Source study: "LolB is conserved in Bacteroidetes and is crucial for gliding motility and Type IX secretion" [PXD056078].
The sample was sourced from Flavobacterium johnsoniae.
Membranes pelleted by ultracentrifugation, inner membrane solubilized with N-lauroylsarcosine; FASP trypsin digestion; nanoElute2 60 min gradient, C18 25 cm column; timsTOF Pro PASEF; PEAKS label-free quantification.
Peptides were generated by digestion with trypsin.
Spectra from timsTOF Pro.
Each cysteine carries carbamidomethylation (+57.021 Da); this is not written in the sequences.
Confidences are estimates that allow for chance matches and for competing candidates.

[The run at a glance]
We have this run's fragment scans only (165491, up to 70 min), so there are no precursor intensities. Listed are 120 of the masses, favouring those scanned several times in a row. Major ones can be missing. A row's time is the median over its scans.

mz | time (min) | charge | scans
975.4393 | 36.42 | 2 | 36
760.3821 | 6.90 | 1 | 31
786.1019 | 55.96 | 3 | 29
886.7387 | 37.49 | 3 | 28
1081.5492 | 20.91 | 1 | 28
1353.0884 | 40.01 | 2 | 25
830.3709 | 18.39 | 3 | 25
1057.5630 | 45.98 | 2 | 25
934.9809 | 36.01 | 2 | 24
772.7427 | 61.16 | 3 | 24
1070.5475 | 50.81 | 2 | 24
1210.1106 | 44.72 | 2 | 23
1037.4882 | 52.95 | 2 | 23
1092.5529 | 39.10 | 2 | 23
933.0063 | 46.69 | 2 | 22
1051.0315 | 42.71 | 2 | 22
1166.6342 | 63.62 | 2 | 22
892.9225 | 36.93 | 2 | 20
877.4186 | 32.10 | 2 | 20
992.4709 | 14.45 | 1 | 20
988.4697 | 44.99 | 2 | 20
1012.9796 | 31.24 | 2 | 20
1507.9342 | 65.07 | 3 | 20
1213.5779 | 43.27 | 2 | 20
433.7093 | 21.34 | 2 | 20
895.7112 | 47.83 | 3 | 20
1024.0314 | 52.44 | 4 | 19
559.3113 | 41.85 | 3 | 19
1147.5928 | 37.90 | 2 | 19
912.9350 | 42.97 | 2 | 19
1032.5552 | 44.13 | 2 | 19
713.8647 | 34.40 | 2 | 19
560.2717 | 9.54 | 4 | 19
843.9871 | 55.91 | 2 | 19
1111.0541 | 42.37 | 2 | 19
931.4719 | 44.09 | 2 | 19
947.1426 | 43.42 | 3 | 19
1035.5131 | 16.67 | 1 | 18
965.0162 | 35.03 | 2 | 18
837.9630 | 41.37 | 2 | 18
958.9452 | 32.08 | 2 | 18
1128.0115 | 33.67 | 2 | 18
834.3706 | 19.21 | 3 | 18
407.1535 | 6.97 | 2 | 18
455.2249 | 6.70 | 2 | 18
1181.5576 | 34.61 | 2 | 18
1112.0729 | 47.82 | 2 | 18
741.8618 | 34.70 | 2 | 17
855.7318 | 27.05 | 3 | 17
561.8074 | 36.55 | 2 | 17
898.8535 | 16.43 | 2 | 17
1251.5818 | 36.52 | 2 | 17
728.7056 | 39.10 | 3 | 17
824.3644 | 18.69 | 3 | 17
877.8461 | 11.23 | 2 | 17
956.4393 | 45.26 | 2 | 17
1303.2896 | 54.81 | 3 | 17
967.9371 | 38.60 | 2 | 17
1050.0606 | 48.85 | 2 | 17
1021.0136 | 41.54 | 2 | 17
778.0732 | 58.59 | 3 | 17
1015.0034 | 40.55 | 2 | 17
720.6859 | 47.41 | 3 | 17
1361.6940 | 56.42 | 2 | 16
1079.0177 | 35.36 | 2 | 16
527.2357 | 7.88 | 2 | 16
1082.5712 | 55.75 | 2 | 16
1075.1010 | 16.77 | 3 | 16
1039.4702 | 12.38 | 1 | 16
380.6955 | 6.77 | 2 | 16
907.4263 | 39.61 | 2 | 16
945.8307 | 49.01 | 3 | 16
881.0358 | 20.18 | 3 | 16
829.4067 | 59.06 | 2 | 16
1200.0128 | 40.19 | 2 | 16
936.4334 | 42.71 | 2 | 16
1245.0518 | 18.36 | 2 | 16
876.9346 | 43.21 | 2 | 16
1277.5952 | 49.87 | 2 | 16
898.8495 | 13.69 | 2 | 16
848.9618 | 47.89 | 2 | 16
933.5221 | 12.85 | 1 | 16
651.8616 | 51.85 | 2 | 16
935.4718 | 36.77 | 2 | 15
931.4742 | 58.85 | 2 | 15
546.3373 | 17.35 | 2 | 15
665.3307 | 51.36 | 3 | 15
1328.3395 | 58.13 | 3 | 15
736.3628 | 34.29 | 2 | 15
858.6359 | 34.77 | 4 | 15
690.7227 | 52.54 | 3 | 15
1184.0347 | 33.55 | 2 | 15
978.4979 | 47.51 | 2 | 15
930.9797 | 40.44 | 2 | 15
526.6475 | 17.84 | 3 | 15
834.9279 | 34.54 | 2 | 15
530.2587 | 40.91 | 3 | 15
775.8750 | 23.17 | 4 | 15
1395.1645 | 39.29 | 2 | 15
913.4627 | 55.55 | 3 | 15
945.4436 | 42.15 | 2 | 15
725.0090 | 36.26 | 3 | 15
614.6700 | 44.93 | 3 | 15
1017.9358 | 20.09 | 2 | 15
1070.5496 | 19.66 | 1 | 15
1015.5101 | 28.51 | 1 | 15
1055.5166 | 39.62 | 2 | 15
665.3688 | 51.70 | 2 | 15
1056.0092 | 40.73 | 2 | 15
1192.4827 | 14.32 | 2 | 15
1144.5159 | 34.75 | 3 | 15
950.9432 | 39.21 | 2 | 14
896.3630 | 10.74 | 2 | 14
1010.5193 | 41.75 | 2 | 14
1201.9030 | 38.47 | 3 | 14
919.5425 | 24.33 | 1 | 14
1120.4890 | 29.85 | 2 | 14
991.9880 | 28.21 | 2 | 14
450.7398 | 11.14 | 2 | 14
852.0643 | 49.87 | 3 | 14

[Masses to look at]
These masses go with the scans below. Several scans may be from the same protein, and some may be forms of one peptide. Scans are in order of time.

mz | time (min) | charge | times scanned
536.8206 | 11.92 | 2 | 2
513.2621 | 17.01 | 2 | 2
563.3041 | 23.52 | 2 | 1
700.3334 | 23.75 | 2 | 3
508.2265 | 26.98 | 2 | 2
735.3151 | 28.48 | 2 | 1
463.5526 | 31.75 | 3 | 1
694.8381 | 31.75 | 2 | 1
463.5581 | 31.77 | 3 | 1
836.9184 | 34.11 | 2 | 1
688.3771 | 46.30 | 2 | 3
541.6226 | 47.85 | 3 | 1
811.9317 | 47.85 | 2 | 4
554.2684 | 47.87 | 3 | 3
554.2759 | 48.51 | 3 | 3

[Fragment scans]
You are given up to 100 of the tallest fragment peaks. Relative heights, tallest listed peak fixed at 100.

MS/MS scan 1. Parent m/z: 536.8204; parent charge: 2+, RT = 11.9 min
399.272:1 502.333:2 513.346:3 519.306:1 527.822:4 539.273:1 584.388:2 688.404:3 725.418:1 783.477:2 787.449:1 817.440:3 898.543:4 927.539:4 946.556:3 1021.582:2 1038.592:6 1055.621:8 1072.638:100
Ranking:
  QFGARPLKR, strong, 90%
Protein: ATPase AAA-2 domain protein (Fjoh_2583, A5FGR7)
Ions assigned: y3-NH3 at 399.272; y4 at 513.346; p-H2O²⁺ at 527.822; b8 at 898.543; y8-NH3 at 927.539; p at 1072.638

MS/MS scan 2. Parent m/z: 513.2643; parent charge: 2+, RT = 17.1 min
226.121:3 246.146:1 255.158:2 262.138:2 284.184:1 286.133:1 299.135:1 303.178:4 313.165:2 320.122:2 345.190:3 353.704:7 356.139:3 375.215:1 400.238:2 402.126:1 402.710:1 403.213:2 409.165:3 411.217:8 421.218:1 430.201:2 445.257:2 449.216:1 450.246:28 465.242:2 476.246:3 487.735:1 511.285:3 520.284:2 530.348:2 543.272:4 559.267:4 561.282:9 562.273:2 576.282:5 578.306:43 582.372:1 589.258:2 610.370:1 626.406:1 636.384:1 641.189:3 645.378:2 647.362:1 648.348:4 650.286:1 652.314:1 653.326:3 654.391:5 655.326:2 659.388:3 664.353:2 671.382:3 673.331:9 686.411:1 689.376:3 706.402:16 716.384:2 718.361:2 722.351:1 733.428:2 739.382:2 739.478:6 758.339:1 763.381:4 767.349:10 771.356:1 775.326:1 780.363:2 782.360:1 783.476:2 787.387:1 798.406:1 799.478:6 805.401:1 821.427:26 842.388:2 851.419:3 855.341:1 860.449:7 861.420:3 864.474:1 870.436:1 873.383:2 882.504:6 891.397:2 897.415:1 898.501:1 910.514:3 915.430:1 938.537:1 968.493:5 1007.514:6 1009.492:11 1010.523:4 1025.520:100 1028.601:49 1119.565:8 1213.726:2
Ranking:
  GFDKQFGAR, very strong, 99%
Protein: ATPase AAA-2 domain protein (Fjoh_2583, A5FGR7)
Ions assigned: y3 at 303.178; b3 at 320.122; y6-NH3²⁺ at 345.190; y6²⁺ at 353.704; y7-NH3²⁺ at 402.710; y7²⁺ at 411.217; y4 at 450.246; y5-NH3 at 561.282; b5 at 576.282; y5 at 578.306; y6-NH3 at 689.376; y6 at 706.402; b7 at 780.363; y7 at 821.427; y8 at 968.493; p at 1025.520

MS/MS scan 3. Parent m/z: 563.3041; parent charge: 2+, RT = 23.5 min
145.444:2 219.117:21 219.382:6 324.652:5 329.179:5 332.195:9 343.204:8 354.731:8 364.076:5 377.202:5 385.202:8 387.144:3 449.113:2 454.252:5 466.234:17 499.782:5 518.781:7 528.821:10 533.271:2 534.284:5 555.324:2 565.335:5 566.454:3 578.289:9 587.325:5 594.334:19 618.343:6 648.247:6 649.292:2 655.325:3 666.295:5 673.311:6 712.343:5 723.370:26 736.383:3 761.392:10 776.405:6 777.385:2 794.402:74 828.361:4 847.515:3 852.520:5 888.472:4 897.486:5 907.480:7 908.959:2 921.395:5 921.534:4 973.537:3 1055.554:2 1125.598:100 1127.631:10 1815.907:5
Ranking:
  AFIAEKGFDK, very strong, 99%
Protein: ATPase AAA-2 domain protein (Fjoh_2583, A5FGR7)
Ions assigned: b2 at 219.117; b3 at 332.195; y8²⁺ at 454.252; y4 at 466.234; y9-H2O²⁺ at 518.781; y5 at 594.334; y6 at 723.370; y7-H2O at 776.405; y7-NH3 at 777.385; y7 at 794.402; y8 at 907.480; p at 1125.598

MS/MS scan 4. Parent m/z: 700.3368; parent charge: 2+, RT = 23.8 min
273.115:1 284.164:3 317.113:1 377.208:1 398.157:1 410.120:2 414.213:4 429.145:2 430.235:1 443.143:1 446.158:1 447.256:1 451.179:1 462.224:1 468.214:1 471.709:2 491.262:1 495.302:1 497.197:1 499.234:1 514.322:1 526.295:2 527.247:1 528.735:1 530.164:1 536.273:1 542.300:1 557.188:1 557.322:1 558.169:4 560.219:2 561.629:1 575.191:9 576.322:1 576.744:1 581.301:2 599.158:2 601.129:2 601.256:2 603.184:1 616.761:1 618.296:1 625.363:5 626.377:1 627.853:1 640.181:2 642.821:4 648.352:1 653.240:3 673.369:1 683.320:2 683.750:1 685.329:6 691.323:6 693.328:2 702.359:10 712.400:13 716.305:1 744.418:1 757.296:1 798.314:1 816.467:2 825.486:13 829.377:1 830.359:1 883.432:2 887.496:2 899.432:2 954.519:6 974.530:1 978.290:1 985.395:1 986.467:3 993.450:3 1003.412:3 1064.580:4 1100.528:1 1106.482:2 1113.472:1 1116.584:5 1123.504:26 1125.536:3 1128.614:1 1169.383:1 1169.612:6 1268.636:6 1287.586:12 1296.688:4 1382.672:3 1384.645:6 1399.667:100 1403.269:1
Ranking:
  DDSQELSVEIHK, very strong, 99%
Protein: ATPase AAA-2 domain protein (Fjoh_2583, A5FGR7)
Ions assigned: y4 at 526.295; b5-NH3 at 558.169; b5 at 575.191; y5 at 625.363; y11²⁺ at 642.821; p-H2O²⁺ at 691.323; y6 at 712.400; b7-H2O at 757.296; y7 at 825.486; y8 at 954.519; b9-H2O at 985.395; b9 at 1003.412; y10 at 1169.612; p at 1399.667
Looks chimeric with: LYHSDVNYNFK [z=2] - b3 at 414.213; y5 at 685.329; b7 at 829.377; b9 at 1106.482; y9 at 1123.504

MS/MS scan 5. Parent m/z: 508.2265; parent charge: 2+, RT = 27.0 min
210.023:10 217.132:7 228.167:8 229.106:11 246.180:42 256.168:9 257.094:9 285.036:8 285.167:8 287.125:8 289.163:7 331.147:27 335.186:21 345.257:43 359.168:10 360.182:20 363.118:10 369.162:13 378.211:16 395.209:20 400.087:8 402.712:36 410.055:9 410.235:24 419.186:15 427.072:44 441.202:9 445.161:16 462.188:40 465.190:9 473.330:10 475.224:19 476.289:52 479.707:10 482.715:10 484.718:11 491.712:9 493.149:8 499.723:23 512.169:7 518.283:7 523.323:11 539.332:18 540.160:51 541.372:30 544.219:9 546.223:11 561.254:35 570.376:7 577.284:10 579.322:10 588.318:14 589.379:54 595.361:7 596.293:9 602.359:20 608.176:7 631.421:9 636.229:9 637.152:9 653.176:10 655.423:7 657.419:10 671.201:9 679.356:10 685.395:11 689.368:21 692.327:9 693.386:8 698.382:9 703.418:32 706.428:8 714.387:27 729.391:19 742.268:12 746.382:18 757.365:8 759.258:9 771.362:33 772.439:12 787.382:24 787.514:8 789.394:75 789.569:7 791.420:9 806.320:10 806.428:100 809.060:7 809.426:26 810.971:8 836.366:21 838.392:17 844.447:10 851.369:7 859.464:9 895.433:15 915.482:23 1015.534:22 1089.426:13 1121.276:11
Ranking: no reliable match

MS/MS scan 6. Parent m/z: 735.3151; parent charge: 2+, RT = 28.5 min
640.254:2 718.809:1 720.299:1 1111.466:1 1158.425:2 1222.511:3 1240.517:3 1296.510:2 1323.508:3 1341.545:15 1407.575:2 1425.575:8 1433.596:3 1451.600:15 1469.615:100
Ranking: unassigned

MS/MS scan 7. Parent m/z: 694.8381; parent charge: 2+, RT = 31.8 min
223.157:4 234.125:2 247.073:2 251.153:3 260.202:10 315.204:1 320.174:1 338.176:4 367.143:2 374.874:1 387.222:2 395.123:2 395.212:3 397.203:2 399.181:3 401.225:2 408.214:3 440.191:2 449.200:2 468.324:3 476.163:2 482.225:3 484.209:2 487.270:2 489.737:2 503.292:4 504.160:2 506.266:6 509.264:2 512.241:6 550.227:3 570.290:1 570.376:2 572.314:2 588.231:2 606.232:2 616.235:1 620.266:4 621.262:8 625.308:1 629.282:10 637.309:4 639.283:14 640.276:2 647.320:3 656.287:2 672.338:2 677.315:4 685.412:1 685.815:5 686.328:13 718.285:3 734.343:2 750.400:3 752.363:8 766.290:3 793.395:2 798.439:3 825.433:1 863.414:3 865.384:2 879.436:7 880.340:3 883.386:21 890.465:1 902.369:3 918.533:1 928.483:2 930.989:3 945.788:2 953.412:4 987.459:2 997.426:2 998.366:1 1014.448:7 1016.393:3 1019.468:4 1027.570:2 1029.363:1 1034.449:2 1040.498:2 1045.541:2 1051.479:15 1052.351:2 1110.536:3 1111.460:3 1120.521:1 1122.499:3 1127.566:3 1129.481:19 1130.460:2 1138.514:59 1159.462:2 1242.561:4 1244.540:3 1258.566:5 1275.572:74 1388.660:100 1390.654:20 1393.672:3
Ranking:
  IHSGDEIMMDLK, strong, 90%
Protein: ATPase AAA-2 domain protein (Fjoh_2583, A5FGR7)
Ions assigned: a2 at 223.157; b2 at 251.153; y2 at 260.202; b3-H2O at 320.174; b3 at 338.176; b4 at 395.212; y4 at 506.266; y5-NH3 at 620.266; b6-H2O at 621.262; y11-H2O²⁺ at 629.282; y5 at 637.309; b6 at 639.283; p-H2O²⁺ at 685.815; p-NH3²⁺ at 686.328; b7-H2O at 734.343; y6 at 750.400; b7 at 752.363; b8-H2O at 865.384; y7 at 879.436; b8 at 883.386; b9 at 1014.448; y9-NH3 at 1034.449; y9 at 1051.479; b10-H2O at 1111.460; y10-H2O at 1120.521; b10 at 1129.481; y10 at 1138.514; b11 at 1242.561; y11-NH3 at 1258.566; y11 at 1275.572; p at 1388.660

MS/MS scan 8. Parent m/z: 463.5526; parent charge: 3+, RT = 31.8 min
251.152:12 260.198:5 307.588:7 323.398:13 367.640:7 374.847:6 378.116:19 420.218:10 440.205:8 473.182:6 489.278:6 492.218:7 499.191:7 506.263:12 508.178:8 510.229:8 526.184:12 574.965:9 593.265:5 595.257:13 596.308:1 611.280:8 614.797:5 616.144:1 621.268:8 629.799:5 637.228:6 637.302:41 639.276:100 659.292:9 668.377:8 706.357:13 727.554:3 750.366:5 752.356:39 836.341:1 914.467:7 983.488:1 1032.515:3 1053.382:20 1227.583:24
The same neutral mass as scan 7, at another charge and at about the same time. Shared peaks include scan 7's b2, b6, b7, y2, y4 and y5.
Ranking:
  IHSGDEIMMDLK, strong, 90%
Protein: ATPase AAA-2 domain protein (Fjoh_2583, A5FGR7)
Ions assigned: b2 at 251.152; y2 at 260.198; internal-MMD at 378.116; b5-H2O at 492.218; y4 at 506.263; b5 at 510.229; a6 at 611.280; b6-H2O at 621.268; y5 at 637.302; b6 at 639.276; b7 at 752.356

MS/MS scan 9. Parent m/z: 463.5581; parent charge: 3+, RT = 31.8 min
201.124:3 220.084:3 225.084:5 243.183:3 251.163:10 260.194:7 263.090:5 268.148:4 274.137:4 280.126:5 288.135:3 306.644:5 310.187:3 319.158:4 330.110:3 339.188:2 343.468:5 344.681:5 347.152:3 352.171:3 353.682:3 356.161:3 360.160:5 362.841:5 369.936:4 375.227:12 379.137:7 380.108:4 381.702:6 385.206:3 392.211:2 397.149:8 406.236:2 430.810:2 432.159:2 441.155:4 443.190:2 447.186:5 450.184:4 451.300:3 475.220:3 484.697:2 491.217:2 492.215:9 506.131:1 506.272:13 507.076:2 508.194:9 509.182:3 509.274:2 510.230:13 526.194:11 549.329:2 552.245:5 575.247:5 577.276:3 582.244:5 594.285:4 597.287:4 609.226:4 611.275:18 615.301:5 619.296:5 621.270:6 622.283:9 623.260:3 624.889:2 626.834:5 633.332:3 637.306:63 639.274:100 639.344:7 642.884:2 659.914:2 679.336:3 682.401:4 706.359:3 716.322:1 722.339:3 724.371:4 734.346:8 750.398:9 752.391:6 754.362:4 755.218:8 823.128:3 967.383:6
The same neutral mass as scan 7, at another charge and at about the same time. Recurring here: scan 7's b6, y2, y4, y5 and y6.
Ranking:
  IHSGDEIMMDLK, very strong, 98%
Protein: ATPase AAA-2 domain protein (Fjoh_2583, A5FGR7)
Ions assigned: y2 at 260.194; internal-MM at 263.090; a3 at 310.187; y5²⁺ at 319.158; internal-MDL at 360.160; y3 at 375.227; internal-HSGD at 397.149; b5-H2O at 492.215; y4 at 506.272; b5 at 510.230; y5-H2O at 619.296; b6-H2O at 621.270; y5 at 637.306; b6 at 639.274; b7-H2O at 734.346; y6 at 750.398

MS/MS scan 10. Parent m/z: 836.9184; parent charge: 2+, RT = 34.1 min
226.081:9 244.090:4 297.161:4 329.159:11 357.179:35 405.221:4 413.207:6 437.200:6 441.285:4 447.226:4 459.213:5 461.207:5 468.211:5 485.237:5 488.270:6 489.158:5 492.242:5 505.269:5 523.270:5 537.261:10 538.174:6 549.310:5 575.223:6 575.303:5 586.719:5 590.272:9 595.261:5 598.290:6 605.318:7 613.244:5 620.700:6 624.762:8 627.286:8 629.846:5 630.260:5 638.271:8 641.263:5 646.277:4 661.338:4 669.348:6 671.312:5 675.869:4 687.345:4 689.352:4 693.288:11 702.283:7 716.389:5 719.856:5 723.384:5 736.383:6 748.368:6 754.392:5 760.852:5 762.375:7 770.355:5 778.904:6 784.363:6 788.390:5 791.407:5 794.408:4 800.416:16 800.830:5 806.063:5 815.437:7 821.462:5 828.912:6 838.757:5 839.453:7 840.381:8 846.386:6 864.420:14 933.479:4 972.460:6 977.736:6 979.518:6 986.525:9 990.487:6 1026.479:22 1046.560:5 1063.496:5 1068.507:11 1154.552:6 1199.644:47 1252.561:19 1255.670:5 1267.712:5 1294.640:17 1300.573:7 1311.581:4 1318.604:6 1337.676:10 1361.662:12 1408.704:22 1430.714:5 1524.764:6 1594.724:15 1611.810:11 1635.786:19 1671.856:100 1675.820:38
Ranking: unassigned

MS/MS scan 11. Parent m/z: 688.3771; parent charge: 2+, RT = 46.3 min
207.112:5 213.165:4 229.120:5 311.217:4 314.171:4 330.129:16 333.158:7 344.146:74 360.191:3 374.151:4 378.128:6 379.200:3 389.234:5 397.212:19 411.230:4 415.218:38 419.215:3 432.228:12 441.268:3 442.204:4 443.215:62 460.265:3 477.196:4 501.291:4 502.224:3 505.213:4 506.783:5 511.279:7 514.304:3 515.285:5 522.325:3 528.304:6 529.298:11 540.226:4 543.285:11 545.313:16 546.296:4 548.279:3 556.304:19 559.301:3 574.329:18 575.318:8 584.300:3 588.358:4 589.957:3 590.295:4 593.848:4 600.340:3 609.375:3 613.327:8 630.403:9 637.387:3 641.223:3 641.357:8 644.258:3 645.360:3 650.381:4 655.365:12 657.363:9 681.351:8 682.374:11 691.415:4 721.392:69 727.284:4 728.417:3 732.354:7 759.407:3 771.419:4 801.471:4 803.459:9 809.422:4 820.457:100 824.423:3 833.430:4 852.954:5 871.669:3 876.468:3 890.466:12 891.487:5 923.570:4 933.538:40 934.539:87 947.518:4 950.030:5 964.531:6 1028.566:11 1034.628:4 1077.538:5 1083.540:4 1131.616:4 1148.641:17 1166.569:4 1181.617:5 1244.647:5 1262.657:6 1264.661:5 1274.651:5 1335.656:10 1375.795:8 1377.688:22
Ranking:
  IDDVIVFNALEK, very strong, 99%
Protein: ATPase AAA-2 domain protein (Fjoh_2583, A5FGR7)
Ions assigned: b2 at 229.120; internal-ALE at 314.171; internal-DDV at 330.129; internal-FNA at 333.158; b3 at 344.146; y3 at 389.234; a4 at 415.218; internal-VFNA at 432.228; b4 at 443.215; a5 at 528.304; b5 at 556.304; y5 at 574.329; b6 at 655.365; y6 at 721.392; y7 at 820.457; y8 at 933.538; y11-H2O at 1244.647; y11 at 1262.657

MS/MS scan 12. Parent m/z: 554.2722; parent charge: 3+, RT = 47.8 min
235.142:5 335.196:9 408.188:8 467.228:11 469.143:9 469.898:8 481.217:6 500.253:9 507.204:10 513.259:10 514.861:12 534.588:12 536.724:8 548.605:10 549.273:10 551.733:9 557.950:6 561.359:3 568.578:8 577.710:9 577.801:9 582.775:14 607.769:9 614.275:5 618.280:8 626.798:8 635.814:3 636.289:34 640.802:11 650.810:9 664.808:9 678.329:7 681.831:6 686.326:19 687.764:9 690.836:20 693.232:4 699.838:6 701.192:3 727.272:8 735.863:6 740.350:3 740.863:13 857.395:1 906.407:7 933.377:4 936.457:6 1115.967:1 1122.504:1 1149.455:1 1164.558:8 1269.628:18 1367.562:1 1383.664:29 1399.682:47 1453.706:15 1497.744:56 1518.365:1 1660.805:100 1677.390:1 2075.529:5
Ranking:
  YVEDLLAEEIITSK with a calcium ion in place of two protons (+37.947 Da); the site is not settled, strong, 90%
Protein: ATPase AAA-2 domain protein (Fjoh_2583, A5FGR7)
Ions assigned: a2 at 235.142; y3 at 335.196; b4 at 507.204; p-NH3³⁺ at 548.605; y5 at 561.359; y10²⁺ at 577.801; y11-NH3²⁺ at 626.798; y12-H2O²⁺ at 690.836; y12²⁺ at 699.838; y13-NH3²⁺ at 740.863; y7 at 857.395; y11 at 1269.628; y13 at 1497.744; p at 1660.805

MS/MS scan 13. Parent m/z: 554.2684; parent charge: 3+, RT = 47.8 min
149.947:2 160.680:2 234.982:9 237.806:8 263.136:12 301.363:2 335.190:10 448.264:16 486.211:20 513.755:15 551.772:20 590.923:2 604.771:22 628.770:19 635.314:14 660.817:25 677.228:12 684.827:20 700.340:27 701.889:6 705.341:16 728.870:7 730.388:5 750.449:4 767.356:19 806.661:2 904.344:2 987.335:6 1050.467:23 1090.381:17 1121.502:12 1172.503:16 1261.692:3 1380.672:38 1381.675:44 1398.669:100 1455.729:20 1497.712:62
Ranking: not identified

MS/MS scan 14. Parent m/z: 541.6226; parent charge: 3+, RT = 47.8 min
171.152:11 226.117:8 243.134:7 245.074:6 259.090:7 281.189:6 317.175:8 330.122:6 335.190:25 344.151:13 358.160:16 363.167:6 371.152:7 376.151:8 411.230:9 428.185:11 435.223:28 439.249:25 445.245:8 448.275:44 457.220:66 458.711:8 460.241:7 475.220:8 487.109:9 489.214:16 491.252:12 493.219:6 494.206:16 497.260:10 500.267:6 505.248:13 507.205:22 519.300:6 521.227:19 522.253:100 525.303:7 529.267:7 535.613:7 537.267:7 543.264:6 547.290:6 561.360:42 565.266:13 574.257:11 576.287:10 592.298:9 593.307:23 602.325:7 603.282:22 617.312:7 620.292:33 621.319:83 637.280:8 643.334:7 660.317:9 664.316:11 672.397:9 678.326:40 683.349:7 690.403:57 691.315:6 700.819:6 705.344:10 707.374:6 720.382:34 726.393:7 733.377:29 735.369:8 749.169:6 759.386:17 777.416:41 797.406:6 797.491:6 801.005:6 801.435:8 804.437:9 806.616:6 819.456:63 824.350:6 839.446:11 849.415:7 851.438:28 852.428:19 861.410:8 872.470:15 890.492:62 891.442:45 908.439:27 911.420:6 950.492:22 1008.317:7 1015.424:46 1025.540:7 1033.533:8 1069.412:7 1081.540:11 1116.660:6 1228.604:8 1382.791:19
Against scan 12, the neutral mass is about 37.95 Da lighter. Recurring here: that scan's b4, y3 and y5. Moved by the same mass: scan 12's y7 to 819.456.
Ranking:
  YVEDLLAEEIITSK, very strong, 99%
Protein: ATPase AAA-2 domain protein (Fjoh_2583, A5FGR7)
Ions assigned: y5²⁺ at 281.189; y3 at 335.190; internal-EDL at 358.160; y11³⁺ at 411.230; y4 at 448.275; b4 at 507.205; p-H2O³⁺ at 535.613; y5 at 561.360; a5 at 592.298; b5 at 620.292; y6-H2O at 672.397; y6 at 690.403; b6 at 733.377; y7-H2O at 801.435; y7 at 819.456; y8-H2O at 872.470; y8 at 890.492; y10 at 1116.660

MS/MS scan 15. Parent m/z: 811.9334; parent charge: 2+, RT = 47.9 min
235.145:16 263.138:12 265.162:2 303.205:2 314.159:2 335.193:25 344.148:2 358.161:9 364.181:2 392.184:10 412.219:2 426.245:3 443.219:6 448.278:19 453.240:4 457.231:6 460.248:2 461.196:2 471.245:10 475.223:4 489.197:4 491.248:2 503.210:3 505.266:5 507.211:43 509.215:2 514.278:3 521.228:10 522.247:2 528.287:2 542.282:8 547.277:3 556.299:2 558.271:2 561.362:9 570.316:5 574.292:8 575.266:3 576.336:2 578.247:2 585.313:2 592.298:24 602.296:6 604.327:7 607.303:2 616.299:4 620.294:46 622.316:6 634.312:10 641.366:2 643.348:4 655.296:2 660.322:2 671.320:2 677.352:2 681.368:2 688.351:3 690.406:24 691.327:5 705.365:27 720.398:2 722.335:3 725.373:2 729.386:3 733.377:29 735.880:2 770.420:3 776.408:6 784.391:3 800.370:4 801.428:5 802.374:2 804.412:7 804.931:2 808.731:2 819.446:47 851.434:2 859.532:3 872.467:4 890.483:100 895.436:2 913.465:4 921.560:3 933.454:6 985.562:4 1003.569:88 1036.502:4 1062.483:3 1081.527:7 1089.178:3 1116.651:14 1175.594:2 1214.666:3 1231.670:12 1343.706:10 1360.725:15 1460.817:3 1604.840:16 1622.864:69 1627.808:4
The same neutral mass as scan 14, in a different charge state and at about the same time. Shared peaks include that scan's b6, y3, y4, y5, y6, y7, y8 and y10.
Ranking:
  YVEDLLAEEIITSK, very strong, 99%
Protein: ATPase AAA-2 domain protein (Fjoh_2583, A5FGR7)
Ions assigned: a2 at 235.145; b2 at 263.138; y3 at 335.193; internal-VED at 344.148; internal-EDL at 358.161; b3 at 392.184; y4 at 448.278; internal-VEDL at 457.231; internal-EDLL at 471.245; b4-H2O at 489.197; b4 at 507.211; y5 at 561.362; a5 at 592.298; b5 at 620.294; y6 at 690.406; b6 at 733.377; y7-H2O at 801.428; b7 at 804.412; y7 at 819.446; y8-H2O at 872.467; y8 at 890.483; b8 at 933.454; y9-H2O at 985.562; y9 at 1003.569; y10 at 1116.651; b10 at 1175.594; y11-NH3 at 1214.666; y11 at 1231.670; y12-NH3 at 1343.706; y12 at 1360.725; p at 1622.864

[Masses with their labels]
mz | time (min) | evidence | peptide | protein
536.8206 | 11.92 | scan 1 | QFGARPLKR | ATPase AAA-2 domain protein (A5FGR7)
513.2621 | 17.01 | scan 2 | GFDKQFGAR | ATPase AAA-2 domain protein (A5FGR7)
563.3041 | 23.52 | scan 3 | AFIAEKGFDK | ATPase AAA-2 domain protein (A5FGR7)
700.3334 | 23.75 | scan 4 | DDSQELSVEIHK | ATPase AAA-2 domain protein (A5FGR7)
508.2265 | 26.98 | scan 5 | unknown | -
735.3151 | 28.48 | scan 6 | unknown | -
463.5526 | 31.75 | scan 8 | IHSGDEIMMDLK | ATPase AAA-2 domain protein (A5FGR7)
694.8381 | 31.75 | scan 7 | IHSGDEIMMDLK | ATPase AAA-2 domain protein (A5FGR7)
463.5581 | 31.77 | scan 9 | IHSGDEIMMDLK | ATPase AAA-2 domain protein (A5FGR7)
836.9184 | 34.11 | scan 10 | unknown | -
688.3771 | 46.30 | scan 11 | IDDVIVFNALEK | ATPase AAA-2 domain protein (A5FGR7)
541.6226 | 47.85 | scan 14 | YVEDLLAEEIITSK | ATPase AAA-2 domain protein (A5FGR7)
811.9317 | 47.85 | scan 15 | YVEDLLAEEIITSK | ATPase AAA-2 domain protein (A5FGR7)
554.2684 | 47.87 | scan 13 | unknown | -
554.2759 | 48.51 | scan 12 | YVEDLLAEEIITSK and a calcium ion in place of two protons (+37.947 Da), position not fixed by the fragments | ATPase AAA-2 domain protein (A5FGR7)

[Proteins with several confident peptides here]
- Scans 1, 2, 3, 4, 7, 8, 9, 11, 12, 14 and 15: 7 peptides of ATPase AAA-2 domain protein (Fjoh_2583, A5FGR7). These scans cover residues 737-748, 781-799 and 804-841 of its 848 residues.